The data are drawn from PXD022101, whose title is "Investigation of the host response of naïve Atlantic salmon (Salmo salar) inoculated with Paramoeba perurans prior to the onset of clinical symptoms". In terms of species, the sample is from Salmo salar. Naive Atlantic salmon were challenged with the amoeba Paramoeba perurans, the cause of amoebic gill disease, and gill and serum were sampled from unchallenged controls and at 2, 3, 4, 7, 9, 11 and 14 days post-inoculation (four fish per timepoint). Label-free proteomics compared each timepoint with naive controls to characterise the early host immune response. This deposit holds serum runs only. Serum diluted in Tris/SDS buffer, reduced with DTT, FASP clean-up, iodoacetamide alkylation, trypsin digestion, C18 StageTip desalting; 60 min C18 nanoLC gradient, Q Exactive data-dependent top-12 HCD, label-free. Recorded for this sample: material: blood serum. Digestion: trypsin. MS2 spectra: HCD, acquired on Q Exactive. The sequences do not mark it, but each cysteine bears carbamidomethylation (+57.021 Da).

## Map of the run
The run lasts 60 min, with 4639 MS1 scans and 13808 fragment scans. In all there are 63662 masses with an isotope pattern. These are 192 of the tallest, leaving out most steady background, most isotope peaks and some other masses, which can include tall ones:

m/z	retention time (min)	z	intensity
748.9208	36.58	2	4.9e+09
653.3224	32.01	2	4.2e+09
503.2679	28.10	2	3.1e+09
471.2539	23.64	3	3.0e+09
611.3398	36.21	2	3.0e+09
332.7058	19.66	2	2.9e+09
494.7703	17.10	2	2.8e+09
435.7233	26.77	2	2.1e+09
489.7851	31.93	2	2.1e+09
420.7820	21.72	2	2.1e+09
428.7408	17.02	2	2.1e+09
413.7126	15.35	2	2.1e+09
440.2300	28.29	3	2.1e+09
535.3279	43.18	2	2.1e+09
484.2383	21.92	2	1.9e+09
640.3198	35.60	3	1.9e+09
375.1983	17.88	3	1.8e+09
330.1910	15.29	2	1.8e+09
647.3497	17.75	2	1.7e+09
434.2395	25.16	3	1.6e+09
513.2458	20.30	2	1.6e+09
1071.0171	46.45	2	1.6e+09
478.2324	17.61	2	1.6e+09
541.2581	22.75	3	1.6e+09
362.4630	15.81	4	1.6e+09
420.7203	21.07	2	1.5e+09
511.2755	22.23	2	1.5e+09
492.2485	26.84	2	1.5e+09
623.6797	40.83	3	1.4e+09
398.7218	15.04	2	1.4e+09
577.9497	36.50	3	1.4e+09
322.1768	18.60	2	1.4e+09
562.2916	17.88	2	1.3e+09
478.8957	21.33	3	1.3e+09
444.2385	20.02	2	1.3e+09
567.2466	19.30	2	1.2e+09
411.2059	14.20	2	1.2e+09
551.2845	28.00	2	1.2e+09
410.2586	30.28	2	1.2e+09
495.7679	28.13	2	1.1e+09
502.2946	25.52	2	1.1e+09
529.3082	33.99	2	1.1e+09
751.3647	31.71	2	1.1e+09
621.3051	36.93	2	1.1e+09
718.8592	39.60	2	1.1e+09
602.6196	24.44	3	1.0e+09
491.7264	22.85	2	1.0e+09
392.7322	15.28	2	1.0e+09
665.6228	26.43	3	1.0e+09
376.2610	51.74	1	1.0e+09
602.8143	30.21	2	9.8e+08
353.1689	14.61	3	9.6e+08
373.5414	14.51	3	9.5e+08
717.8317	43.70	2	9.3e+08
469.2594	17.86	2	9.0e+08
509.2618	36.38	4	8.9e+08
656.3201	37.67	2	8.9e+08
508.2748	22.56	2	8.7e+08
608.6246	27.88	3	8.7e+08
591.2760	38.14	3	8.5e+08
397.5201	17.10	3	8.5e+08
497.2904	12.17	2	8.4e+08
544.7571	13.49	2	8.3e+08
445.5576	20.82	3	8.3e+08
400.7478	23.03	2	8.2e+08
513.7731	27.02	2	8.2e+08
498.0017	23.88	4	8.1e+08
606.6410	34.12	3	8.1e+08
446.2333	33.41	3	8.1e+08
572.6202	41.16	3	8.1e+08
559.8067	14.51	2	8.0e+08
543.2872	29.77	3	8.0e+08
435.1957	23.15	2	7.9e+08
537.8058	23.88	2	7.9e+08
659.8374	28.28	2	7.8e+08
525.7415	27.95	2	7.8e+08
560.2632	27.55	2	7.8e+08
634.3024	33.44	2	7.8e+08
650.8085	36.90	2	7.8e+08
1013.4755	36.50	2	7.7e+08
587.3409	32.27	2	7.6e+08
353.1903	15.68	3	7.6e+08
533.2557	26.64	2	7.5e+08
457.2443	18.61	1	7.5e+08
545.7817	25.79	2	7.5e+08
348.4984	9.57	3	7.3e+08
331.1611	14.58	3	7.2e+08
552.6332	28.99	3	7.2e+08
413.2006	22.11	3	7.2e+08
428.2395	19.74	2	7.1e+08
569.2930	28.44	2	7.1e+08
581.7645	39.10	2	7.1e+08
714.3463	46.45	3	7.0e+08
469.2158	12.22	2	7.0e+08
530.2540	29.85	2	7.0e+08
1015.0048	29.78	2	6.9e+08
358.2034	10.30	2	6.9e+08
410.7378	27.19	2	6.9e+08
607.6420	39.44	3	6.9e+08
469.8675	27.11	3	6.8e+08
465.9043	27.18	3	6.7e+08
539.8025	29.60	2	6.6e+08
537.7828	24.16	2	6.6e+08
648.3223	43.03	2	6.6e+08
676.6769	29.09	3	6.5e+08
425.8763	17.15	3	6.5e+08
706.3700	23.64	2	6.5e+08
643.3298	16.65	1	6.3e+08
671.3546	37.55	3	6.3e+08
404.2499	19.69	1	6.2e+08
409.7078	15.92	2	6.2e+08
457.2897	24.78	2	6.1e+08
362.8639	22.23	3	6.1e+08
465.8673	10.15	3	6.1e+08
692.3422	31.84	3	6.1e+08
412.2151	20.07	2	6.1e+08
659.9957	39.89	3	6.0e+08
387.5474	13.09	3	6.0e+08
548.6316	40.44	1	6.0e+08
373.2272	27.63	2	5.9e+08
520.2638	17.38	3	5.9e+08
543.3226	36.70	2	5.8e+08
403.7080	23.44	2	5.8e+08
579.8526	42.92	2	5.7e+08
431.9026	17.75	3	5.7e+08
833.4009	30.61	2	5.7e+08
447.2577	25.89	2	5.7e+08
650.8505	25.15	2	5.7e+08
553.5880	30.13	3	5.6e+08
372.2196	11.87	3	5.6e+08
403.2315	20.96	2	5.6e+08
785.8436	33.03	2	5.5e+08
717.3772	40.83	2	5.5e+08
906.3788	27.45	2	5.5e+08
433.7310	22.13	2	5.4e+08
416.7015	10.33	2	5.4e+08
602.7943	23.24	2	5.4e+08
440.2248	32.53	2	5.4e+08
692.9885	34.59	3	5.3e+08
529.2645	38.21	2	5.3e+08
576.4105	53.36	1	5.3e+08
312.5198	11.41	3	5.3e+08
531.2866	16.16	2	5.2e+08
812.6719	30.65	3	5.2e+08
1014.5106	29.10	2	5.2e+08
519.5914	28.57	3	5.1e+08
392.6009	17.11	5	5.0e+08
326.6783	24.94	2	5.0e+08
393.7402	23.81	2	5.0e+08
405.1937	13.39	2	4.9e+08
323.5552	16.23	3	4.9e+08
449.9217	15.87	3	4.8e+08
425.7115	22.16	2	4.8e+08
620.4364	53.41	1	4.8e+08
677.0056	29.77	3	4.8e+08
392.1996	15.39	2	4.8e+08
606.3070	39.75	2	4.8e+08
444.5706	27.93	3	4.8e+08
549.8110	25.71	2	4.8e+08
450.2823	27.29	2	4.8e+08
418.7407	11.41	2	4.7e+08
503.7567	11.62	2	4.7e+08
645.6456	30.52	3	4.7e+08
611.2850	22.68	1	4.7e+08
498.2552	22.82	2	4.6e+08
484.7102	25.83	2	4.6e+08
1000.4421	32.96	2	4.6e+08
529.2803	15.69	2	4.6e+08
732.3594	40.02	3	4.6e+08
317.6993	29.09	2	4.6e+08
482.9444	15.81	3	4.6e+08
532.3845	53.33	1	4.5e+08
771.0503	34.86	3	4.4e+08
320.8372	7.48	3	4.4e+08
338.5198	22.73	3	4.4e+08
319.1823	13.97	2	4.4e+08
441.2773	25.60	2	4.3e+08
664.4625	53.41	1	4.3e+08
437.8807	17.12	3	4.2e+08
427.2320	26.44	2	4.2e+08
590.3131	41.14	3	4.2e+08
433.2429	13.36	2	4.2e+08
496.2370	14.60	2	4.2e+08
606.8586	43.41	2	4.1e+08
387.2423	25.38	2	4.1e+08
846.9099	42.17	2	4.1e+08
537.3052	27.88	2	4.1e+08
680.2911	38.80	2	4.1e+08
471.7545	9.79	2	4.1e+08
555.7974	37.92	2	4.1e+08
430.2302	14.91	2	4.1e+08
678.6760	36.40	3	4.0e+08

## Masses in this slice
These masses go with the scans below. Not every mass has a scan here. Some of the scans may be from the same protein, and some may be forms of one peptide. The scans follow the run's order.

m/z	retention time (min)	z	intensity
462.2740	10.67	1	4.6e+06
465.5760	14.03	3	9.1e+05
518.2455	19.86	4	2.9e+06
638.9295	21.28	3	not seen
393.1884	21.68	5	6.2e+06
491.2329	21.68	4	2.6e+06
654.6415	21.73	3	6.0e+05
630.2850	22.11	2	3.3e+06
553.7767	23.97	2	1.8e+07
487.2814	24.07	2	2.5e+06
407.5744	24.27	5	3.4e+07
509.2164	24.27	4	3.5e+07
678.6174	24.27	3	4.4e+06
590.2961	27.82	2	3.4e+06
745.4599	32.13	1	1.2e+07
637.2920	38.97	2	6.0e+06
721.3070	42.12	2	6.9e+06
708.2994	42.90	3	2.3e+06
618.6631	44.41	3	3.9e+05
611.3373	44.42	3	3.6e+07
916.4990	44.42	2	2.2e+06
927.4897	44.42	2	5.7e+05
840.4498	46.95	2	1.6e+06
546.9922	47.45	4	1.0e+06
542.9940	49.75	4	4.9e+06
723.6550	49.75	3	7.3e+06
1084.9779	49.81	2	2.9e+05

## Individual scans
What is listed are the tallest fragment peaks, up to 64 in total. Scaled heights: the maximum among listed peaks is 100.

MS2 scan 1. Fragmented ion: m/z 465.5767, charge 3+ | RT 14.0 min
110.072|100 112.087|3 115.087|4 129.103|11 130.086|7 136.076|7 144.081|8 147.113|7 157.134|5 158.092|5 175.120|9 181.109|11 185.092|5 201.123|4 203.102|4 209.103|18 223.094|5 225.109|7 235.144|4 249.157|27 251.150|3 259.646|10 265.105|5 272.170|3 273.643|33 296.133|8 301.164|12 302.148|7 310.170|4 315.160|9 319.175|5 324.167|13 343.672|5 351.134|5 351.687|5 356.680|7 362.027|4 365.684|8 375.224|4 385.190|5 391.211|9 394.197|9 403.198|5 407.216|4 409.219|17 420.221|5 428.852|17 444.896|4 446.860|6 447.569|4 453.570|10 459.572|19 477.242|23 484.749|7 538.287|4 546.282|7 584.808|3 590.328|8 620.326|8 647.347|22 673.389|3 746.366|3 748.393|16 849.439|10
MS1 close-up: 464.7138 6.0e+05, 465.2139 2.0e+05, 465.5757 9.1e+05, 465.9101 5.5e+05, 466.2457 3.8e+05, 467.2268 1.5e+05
Putative peptide: HASLHTTGLGTGSR - 99%
From: Fibronectin (fn1a, A0ABM3DPW9)
Matched peaks: immonium H 110.072; b5^2+ 273.643; y5 477.242; y7 647.347; precursor-18^3+ 459.572; b2 209.103; b4 409.219; y8 748.393; b6^2+ 324.167; y3-18 301.164; a2 181.109; y9 849.439; b6-18^2+ 315.160; b8-18^2+ 394.197; b4-18 391.211; y1 175.120; y6 590.328; b7-18^2+ 365.684; b3 296.133; y13-18^2+ 620.326; y3-17 302.148; y10-18^2+ 484.749; b5 546.282; y4 420.221; int(TT-18) 185.092; y3 319.175; b8^2+ 403.198; y1-17 158.092; int(TT) 203.102; int(SL) 201.123; y12-18^2+ 584.808; int(LH) 251.150; immonium R-17 112.087

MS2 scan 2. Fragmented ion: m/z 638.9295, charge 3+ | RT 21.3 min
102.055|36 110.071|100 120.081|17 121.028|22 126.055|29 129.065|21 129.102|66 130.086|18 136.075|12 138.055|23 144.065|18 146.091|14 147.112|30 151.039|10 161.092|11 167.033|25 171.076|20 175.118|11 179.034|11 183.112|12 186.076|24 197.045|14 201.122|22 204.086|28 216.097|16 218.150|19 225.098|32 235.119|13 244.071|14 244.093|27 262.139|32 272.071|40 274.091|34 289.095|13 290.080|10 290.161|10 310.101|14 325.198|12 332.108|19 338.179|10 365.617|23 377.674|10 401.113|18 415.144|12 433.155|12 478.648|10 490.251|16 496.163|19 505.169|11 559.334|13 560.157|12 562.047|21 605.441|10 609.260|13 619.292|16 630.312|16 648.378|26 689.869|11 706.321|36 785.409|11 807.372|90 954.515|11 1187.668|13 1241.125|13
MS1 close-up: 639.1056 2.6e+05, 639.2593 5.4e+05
Putative peptide: QCECSTNEVTSEDLDK - 90%
From: Integrin beta (ITB1, C0HBK5)
Matched peaks: y7 807.372; y1-18 129.102; b2-17 272.071; immonium E 102.055; y6 706.321; y2 262.139; y1 147.112; int(SED) 332.108; y1-17 130.086; b3-17 401.113; y4 490.251; y5 619.292; b2 289.095; int(TSED) 433.155; b4-18 560.157

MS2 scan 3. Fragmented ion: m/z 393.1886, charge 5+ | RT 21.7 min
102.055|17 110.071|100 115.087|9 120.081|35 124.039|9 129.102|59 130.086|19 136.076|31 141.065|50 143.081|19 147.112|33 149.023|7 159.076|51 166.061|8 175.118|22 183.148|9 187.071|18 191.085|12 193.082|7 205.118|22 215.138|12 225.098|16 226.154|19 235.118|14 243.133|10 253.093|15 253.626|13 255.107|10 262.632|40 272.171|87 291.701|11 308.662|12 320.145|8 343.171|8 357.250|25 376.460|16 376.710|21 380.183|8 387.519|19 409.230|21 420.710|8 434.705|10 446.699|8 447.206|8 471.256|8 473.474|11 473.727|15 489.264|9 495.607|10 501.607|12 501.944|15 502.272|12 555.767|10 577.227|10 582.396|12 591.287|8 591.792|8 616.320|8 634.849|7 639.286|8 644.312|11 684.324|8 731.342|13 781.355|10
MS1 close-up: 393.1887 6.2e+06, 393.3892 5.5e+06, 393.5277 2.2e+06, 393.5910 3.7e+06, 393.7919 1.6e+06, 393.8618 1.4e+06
Putative peptide: ADRPGFASHLEAADDHPR - 99%
From: Integrin beta (ITB1, C0HBK5)
Matched peaks: immonium H 110.071; y2 272.171; a2 159.076; y4^2+ 262.632; immonium F 120.081; y3^2+ 205.118; y1 175.118; y3 409.230; y10^3+ 387.519; int(AA) 143.081; b2 187.071; immonium E 102.055; int(SH) 225.098; int(DH) 253.093; int(HP) 235.118; y4-18^2+ 253.626; int(LE-28) 215.138; b6 644.312; y7 781.355; int(LE) 243.133; int(AA-28) 115.087; b3 343.171; y5 639.286; a6 616.320; b11^2+ isotope 591.792; y8-18^2+ 446.699; b11^2+ 591.287; y5^2+ 320.145

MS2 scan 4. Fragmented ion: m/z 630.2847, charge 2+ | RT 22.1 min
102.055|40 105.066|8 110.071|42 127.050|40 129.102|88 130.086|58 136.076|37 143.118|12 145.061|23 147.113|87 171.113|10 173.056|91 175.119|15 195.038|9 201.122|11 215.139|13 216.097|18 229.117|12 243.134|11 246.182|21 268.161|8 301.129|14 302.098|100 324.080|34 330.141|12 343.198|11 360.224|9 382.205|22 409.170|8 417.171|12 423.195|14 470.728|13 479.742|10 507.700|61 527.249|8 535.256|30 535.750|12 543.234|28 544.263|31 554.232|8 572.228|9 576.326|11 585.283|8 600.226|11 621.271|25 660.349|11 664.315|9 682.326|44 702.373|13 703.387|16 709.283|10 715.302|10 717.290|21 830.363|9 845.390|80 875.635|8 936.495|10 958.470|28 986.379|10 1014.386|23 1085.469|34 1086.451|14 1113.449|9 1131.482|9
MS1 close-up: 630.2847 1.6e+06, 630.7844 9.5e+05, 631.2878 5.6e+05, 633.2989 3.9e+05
Putative peptide: no peptide assigned

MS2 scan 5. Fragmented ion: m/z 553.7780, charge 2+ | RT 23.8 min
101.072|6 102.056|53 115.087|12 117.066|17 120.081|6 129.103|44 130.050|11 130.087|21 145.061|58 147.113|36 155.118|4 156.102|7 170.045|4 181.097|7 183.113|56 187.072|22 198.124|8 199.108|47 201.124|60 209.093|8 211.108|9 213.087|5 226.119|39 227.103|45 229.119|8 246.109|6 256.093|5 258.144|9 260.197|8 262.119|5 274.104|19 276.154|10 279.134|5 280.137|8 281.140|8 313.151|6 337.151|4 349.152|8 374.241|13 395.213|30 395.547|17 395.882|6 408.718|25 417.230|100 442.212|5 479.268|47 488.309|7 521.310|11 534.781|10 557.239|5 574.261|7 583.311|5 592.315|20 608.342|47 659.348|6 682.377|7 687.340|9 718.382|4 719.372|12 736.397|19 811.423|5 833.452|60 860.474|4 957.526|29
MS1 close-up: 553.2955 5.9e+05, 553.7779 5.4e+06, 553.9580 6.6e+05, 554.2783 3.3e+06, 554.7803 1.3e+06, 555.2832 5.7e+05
Putative peptide: SGEPQSFNLK - 99%
From: Integrin beta (ITB1, C0HBK5)
Matched peaks: y7^2+ 417.230; y7 833.452; b2 145.061; immonium E 102.056; y5 608.342; y1-18 129.103; y1 147.113; y7-17^2+ 408.718; y1-17 130.087; b3 274.104; y6 736.397; a2 117.066; y3 374.241; y6-17 719.372; y4 521.310; int(SFN) 349.152; y2 260.197; int(PQSFN) 574.261; immonium Q 101.072; int(PQS) 313.151; a3 246.109; immonium F 120.081; b3-18 256.093

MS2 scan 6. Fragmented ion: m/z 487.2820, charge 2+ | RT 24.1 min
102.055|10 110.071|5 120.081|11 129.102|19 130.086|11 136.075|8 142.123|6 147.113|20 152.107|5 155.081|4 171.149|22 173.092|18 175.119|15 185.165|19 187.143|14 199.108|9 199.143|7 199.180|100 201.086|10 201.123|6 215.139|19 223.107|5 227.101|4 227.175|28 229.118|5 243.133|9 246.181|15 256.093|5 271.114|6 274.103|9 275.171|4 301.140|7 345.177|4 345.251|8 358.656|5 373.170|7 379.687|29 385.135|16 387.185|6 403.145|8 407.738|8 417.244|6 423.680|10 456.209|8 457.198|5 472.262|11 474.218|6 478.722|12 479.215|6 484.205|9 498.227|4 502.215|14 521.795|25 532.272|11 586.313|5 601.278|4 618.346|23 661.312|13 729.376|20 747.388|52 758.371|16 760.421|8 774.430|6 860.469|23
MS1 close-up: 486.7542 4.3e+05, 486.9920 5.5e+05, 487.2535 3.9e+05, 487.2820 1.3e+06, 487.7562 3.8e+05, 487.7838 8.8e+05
Putative peptide: ILEGTDVVK - 99%
From: Peptidyl-prolyl cis-trans isomerase (PPIB, B5XCH3)
Matched peaks: a2 199.180; y7 747.388; b2 227.175; y8 860.469; y6 618.346; y1 147.113; y7-18 729.376; y1-18 129.102; y2 246.181; y1-17 130.086; immonium E 102.055; int(GTD) 274.103; int(EGTD) 403.145; y3 345.251; int(GTDV) 373.170; int(GTD-18) 256.093

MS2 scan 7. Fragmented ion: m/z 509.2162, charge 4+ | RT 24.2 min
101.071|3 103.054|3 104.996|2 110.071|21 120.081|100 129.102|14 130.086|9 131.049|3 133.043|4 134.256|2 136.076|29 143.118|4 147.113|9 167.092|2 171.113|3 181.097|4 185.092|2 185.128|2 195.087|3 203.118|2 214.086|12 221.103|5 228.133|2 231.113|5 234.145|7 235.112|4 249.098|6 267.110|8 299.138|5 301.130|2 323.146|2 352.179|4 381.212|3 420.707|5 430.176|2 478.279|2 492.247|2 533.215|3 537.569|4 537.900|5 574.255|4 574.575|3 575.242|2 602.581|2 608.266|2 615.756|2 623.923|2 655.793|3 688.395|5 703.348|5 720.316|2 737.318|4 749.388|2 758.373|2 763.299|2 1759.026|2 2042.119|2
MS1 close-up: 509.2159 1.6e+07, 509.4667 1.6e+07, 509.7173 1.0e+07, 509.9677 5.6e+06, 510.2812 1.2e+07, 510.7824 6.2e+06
Putative peptide: FM[Oxidation]EHYYCFHGHQFSK - 99%
From: Hemopexin (hpxa, A0A1S3PQV6)
Matched peaks: immonium F 120.081; immonium Y 136.076; immonium H 110.071; y1-18 129.102; y1 147.113; y1-17 130.086; int(EH) 267.110; y2 234.145; int(EH-18) 249.098; y6 703.348; b2-64 231.113; y12^3+ isotope 537.900; y7^2+ 420.707; y11^2+ 737.318; y12^3+ 537.569; y9^2+ 574.255; immonium C(cam) 133.043; y6^2+ 352.179; immonium Q 101.071; y3 381.212; int(HG) 195.087; y10^2+ 655.793; int(GHQ) 323.146; int(HG-28) 167.092; b11^2+ 763.299; int(HY) 301.130; y4-17 492.247

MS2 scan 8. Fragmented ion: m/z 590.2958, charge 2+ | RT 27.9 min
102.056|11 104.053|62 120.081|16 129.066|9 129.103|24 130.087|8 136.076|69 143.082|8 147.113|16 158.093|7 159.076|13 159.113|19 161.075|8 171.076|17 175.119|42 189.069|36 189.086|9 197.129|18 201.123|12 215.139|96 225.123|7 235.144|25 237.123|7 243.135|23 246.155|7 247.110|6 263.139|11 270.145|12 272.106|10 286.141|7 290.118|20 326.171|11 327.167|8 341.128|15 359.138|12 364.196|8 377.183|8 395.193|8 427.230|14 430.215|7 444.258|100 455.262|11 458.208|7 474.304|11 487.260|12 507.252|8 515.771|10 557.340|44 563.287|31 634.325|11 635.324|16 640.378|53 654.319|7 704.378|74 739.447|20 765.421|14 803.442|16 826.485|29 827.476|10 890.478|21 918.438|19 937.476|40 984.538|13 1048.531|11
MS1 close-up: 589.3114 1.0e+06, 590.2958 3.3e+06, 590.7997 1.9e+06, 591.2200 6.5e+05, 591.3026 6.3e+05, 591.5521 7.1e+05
Putative peptide: MGTSVM[Oxidation]LPTAR - 99%
From: a variant or close relative of Lipocalin (LOC106590529, A0A1S3QB59)
Matched peaks: y4 444.258; y6 704.378; immonium M 104.053; y6-64 640.378; y5 557.340; y1 175.119; b2 189.069; y8-64 826.485; y8 890.478; y7-64 739.447; b3 290.118; y7 803.442; y4-17 427.230; y9-18^2+ 487.260; int(PTA) 270.145; b4-18 359.138; y10-18^2+ 515.771; b3-18 272.106; a2 161.075; y2 246.155; y1-17 158.093; b5-18 458.208

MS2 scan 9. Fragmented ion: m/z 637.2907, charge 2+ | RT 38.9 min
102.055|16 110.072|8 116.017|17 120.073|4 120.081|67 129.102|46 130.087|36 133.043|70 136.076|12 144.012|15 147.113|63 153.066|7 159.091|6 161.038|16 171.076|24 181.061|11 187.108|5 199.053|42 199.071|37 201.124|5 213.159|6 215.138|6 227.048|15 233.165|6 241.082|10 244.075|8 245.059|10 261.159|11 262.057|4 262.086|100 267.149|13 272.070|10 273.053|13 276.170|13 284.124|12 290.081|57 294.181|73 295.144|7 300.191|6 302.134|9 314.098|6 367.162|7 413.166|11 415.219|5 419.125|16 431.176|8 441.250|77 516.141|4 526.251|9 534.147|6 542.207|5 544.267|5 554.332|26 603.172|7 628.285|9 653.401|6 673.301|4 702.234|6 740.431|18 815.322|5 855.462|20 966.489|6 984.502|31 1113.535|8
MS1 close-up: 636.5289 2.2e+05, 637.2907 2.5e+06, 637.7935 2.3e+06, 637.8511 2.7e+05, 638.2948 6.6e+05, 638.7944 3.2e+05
Putative peptide: CEEDSVIFFK - 99%
From: Hemopexin (hpxa, A0A1S3PQV6)
Matched peaks: a2 262.086; y3 441.250; y2 294.181; a1 133.043; immonium F 120.081; y1 147.113; b2 290.081; y1-18 129.102; y1-17 130.087; y8 984.502; y4 554.332; y7 855.462; y6 740.431; immonium E 102.055; b3 419.125; int(FF-28) 267.149; y2-18 276.170; int(DSV-18) 284.124; int(IF) 261.159; b2-18 272.070; int(DSV) 302.134; precursor-18^2+ 628.285; int(EDSV) 431.176; y9 1113.535; b5-18 603.172; int(FF) 295.144; int(SVI) 300.191; int(IF-28) 233.165; b4 534.147; y8-18 966.489; b6-18 702.234; y5 653.401; int(VI) 213.159; int(SV) 187.108; b7-18 815.322; int(DSVI) 415.219; b4-18 516.141

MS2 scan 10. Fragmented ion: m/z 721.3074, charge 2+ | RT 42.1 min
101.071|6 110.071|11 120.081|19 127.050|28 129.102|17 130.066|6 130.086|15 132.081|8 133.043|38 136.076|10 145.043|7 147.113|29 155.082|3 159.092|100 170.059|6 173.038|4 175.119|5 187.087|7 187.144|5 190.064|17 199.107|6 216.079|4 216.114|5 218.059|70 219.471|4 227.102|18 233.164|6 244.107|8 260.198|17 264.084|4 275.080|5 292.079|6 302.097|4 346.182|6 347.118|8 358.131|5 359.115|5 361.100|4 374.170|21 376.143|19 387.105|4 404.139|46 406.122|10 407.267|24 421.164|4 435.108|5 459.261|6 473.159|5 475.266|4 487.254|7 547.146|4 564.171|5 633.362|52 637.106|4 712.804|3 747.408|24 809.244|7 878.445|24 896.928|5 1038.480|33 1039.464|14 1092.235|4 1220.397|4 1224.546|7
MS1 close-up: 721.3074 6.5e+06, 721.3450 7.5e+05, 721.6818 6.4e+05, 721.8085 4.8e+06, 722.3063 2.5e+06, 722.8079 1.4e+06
Putative peptide: CGWCMNPEFLK - 99%
From: Integrin beta (ITB1, C0HBK5)
Matched peaks: immonium W 159.092; b2 218.059; y5 633.362; b3 404.139; a1 133.043; y8 1038.480; y1 147.113; y7 878.445; y6 747.408; y3 407.267; int(PEF) 374.170; immonium F 120.081; a3 376.143; int(PE) 227.102; y1-18 129.102; y2 260.198; a2 190.064; y1-17 130.086; int(CMN) 406.122; int(GW) 244.107; int(WC) 347.118; int(PEFL) 487.254; y9 1224.546; int(PE-28) 199.107; int(CM) 292.079; int(GW-28) 216.114; b4 564.171; int(CM-28) 264.084; precursor-17^2+ 712.804

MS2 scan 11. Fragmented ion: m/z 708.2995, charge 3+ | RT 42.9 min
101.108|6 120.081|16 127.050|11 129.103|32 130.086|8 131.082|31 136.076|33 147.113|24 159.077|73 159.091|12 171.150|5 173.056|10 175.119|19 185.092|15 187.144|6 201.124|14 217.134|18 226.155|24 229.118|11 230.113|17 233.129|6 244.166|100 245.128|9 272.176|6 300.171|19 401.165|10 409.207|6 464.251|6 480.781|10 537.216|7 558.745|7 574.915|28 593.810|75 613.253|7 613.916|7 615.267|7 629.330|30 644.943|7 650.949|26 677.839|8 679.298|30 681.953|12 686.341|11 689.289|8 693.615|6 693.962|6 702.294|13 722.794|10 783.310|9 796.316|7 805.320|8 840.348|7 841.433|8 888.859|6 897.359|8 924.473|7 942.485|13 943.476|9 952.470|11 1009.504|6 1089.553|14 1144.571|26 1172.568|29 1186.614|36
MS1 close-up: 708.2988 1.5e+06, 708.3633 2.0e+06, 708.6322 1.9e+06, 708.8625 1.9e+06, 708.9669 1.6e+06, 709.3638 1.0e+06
Putative peptide: GDLDLTYTNLNADGTCWR + a calcium ion in place of two protons (+37.947 Da) (site open) - 40%; another sequence or form - 60%
From: a variant or close relative of Lipocalin (LOC106590529, A0A1S3QB59), if the peptide is right
Matched peaks: immonium Y 136.076; y5 679.298; y16^3+ 650.949; y1 175.119; precursor-18^3+ 702.294; immonium W 159.091; b2 173.056; b4 401.165; y13^2+ 805.320; y17^3+ 689.289; y15^3+ 613.253; y13-18^2+ 796.316

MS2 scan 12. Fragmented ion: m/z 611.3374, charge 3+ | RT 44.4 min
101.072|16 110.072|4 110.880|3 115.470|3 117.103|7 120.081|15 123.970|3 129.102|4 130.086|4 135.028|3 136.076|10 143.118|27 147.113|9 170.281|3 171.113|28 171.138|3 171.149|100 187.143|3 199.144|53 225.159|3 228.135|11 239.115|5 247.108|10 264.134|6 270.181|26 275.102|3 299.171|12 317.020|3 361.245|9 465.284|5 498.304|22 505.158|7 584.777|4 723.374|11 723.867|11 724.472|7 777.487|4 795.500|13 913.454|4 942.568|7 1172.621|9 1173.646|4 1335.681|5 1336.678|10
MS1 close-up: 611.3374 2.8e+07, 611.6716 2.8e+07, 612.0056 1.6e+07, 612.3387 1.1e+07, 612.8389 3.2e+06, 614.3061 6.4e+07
Putative peptide: VVAVQYDDFALIHTIK - 99%
From: Lipocalin (LOC106590529, A0A1S3QB59)
Matched peaks: a2 171.149; b2 199.144; int(VA) 171.113; int(VA-28) 143.118; b3 270.181; y4 498.304; immonium Q 101.072; immonium F 120.081; y7 795.500; int(AVQ) 299.171; y12-17^2+ 723.867; int(VQ) 228.135; y12-18^2+ 723.374; immonium Y 136.076; y1 147.113; y3 361.245; y10 1172.621; y8 942.568; y6 724.472; int(LIHT) 465.284; int(HT) 239.115; y11 1335.681; y1-17 130.086; immonium H 110.072; y1-18 129.102; y7-18 777.487

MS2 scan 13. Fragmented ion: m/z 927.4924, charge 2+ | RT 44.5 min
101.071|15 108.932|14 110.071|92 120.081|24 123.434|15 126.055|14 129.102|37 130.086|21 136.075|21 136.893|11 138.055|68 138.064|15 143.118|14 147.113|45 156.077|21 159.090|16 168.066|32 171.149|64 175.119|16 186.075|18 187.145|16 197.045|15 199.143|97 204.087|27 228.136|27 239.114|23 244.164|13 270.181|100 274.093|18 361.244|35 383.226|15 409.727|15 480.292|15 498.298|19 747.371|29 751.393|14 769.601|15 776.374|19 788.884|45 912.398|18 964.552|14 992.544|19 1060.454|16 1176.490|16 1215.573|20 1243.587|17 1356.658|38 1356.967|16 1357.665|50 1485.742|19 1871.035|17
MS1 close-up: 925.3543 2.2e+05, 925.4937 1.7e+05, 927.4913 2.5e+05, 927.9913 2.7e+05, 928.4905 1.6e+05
Compared with scan 12, this peptide measures about 21.98 Da heavier. Shared peaks include scan 12's b2, b3, y1, y3 and y4. Moved by the same mass: that scan's y11 to 1357.665.
Putative peptide: VVAVQYDDFALIHTIK and a sodium ion in place of a proton (+21.982 Da), position not fixed by the fragments - 90%
From: Lipocalin (LOC106590529, A0A1S3QB59)
Matched peaks: b3 270.181; b2 199.143; immonium H 110.071; a2 171.149; y11 1357.665; y1 147.113; b14-18^2+ 788.884; b12 1356.658; y1-18 129.102; y3 361.244; b13^2+ 747.371; int(VQ) 228.136; immonium F 120.081; int(HT) 239.114; y1-17 130.086; immonium Y 136.075; y12 1485.742; y4 498.298; b8 912.398; b11 1243.587; y4-18 480.292; immonium Q 101.071

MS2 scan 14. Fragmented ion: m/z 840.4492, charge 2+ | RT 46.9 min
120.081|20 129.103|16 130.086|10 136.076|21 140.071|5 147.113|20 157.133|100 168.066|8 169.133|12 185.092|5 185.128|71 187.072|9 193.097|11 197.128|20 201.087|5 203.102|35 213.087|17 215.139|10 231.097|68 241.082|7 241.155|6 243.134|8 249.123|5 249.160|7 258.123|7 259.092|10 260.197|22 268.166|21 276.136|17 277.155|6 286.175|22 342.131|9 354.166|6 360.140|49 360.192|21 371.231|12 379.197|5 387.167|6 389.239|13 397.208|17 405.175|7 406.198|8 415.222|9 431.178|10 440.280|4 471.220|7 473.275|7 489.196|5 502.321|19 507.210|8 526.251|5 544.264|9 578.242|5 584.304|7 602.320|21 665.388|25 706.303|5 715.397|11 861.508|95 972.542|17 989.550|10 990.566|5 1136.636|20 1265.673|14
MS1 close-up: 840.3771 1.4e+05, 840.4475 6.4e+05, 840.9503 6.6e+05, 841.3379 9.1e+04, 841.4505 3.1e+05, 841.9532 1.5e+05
Putative peptide: AITEEFQPVYLELK - 99%
From: Integrin beta (ITB1, C0HBK5)
Matched peaks: a2 157.133; y7 861.508; b2 185.128; int(TE) 231.097; int(TEE) 360.140; int(TE-28) 203.102; y5 665.388; b3 286.175; y2 260.197; b3-18 268.166; int(PVY) 360.192; int(PVYLE) 602.320; immonium Y 136.076; immonium F 120.081; int(PV) 197.128; y9 1136.636; y1 147.113; y4 502.321; y8-17 972.542; int(TE-18) 213.087; b4-18 397.208; int(FQ) 276.136; y1-18 129.103; y10 1265.673; y3 389.239; y3-18 371.231; int(PV-28) 169.133; int(PVYLEL) 715.397; int(IT) 215.139; y1-17 130.086; int(EE) 259.092; int(TEE-18) 342.131; b5 544.264; b4 415.222; int(LE) 243.134; int(YLE) 406.198; int(TEEF) 507.210; int(EFQ) 405.175; int(EE-18) 241.082; int(YL-28) 249.160; int(PVYL) 473.275; int(EFQ-18) 387.167; int(YL) 277.155; b5-18 526.251

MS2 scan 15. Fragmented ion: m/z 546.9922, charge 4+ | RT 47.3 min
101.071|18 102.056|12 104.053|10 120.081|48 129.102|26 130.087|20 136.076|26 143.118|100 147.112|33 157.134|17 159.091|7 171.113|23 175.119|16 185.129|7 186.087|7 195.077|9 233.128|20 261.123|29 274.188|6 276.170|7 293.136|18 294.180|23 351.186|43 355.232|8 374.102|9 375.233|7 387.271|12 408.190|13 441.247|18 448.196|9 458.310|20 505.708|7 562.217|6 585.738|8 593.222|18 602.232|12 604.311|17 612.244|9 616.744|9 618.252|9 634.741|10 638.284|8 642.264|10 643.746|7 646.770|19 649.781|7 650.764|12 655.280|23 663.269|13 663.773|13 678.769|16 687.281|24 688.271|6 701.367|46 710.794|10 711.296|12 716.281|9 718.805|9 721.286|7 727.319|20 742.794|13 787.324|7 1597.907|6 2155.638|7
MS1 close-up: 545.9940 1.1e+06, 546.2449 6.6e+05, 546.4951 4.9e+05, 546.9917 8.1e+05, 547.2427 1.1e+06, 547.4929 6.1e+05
Putative peptide: GLEM[Oxidation]DAVAVTEEGQPYFFK, carrying a calcium ion in place of two protons (+37.947 Da) at an undetermined site - 90%
From: Hemopexin (hpxa, A0A1S3PQV6)
Matched peaks: a2 143.118; immonium F 120.081; y5 701.367; y5^2+ 351.186; y1 147.112; int(PY) 261.123; y1-18 129.102; immonium Y 136.076; y2 294.180; b2 171.113; y1-17 130.087; y12^2+ 727.319; int(PY-28) 233.128; y3 441.247; immonium Q 101.071; y4 604.311; int(PYF) 408.190; immonium E 102.056; immonium M 104.053; y10^2+ 642.264; y12-17^2+ 718.805; int(GQ) 186.087; y2-18 276.170; b5 562.217

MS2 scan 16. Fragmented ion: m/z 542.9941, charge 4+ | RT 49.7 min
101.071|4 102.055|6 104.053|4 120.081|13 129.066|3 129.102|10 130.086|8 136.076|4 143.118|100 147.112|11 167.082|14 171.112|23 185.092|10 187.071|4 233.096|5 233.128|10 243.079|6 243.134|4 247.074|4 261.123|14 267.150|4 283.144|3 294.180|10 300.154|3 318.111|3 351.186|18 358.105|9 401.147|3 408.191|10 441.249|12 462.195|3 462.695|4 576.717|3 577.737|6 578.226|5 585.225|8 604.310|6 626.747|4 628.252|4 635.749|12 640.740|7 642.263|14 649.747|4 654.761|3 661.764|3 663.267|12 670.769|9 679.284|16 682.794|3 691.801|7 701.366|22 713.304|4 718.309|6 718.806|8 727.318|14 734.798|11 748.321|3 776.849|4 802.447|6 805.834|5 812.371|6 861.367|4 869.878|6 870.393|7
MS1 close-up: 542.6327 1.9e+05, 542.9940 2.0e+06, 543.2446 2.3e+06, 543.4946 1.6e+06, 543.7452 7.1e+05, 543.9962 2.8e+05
Compared with scan 15, this peptide measures about 15.99 Da lighter. Shared peaks include scan 15's y1, y2, y3, y4, y5, y5^2+, y10^2+ and y12^2+.
Putative peptide: GLEMDAVAVTEEGQPYFFK with a calcium ion in place of two protons (+37.947 Da); the site is not settled - 90%
From: Hemopexin (hpxa, A0A1S3PQV6)
Matched peaks: a2 143.118; b2 171.112; y5 701.366; y5^2+ 351.186; y12^2+ 727.318; int(PY) 261.123; y10^2+ 642.263; immonium F 120.081; y3 441.249; y1 147.112; y2 294.180; int(PYF) 408.191; y1-18 129.102; int(PY-28) 233.128; y1-17 130.086; y12-17^2+ 718.806; y11^2+ 691.801; y14^2+ 812.371; y12-18^2+ 718.309; y4 604.310; y15^2+ 869.878; immonium E 102.055; immonium M 104.053; immonium Q 101.071; int(LE) 243.134; y13^2+ 776.849; y15-17^2+ 861.367; immonium Y 136.076; int(DA) 187.071; int(MD) 247.074; y11-18^2+ 682.794; b3 300.154; int(MDA) 318.111

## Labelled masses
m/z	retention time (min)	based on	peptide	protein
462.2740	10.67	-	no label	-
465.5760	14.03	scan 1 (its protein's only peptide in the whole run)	HASLHTTGLGTGSR	fn1a (rests on one peptide)
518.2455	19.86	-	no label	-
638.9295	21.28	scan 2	QCECSTNEVTSEDLDK	ITB1
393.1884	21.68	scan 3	ADRPGFASHLEAADDHPR	ITB1
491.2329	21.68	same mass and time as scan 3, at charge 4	ADRPGFASHLEAADDHPR	ITB1
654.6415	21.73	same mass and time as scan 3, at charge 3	ADRPGFASHLEAADDHPR	ITB1
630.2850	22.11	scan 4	no label	-
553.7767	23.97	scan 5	SGEPQSFNLK	ITB1
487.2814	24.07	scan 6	ILEGTDVVK	PPIB
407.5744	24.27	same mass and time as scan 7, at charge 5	FM[Oxidation]EHYYCFHGHQFSK	hpxa
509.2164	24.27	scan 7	FM[Oxidation]EHYYCFHGHQFSK	hpxa
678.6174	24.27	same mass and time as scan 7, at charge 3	FM[Oxidation]EHYYCFHGHQFSK	hpxa
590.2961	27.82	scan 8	MGTSVM[Oxidation]LPTAR	a variant or close relative of Lipocalin (A0A1S3QB59)
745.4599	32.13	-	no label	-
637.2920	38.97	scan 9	CEEDSVIFFK	hpxa
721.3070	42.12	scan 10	CGWCMNPEFLK	ITB1
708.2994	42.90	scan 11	GDLDLTYTNLNADGTCWR with a calcium ion in place of two protons (+37.947 Da) (unlocalised) (only a guess)	a variant or close relative of Lipocalin (A0A1S3QB59), if the peptide is right
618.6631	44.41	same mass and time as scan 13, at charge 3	VVAVQYDDFALIHTIK + a sodium ion in place of a proton (+21.982 Da) (site open)	Lipocalin (A0A1S3QB59)
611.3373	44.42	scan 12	VVAVQYDDFALIHTIK	Lipocalin (A0A1S3QB59)
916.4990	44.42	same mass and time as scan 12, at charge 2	VVAVQYDDFALIHTIK	Lipocalin (A0A1S3QB59)
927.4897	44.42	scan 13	VVAVQYDDFALIHTIK plus a sodium ion in place of a proton (+21.982 Da), site not determined	Lipocalin (A0A1S3QB59)
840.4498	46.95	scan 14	AITEEFQPVYLELK	ITB1
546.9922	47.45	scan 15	GLEM[Oxidation]DAVAVTEEGQPYFFK with a calcium ion in place of two protons (+37.947 Da) (unlocalised)	hpxa
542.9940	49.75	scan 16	GLEMDAVAVTEEGQPYFFK, carrying a calcium ion in place of two protons (+37.947 Da) at an undetermined site	hpxa
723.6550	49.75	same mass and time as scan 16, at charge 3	GLEMDAVAVTEEGQPYFFK with a calcium ion in place of two protons (+37.947 Da) (unlocalised)	hpxa
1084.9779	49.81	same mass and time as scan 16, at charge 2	GLEMDAVAVTEEGQPYFFK and a calcium ion in place of two protons (+37.947 Da), position not fixed by the fragments	hpxa

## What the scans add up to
- Scans 2, 3, 5, 10 and 14: 5 peptides of Integrin beta (ITB1, C0HBK5). These scans cover residues 57-67, 136-145, 336-349, 500-515 and 743-760 of its 767 residues.
- Scans 7, 9, 15 and 16: 3 peptides of Hemopexin (hpxa, A0A1S3PQV6). These scans cover residues 54-72, 167-176 and 207-221 of its 448 residues.
- Scans 8, 12 and 13: 2 peptides of Lipocalin (LOC106590529, A0A1S3QB59) or of its close relatives. Scan 11 may belong here too.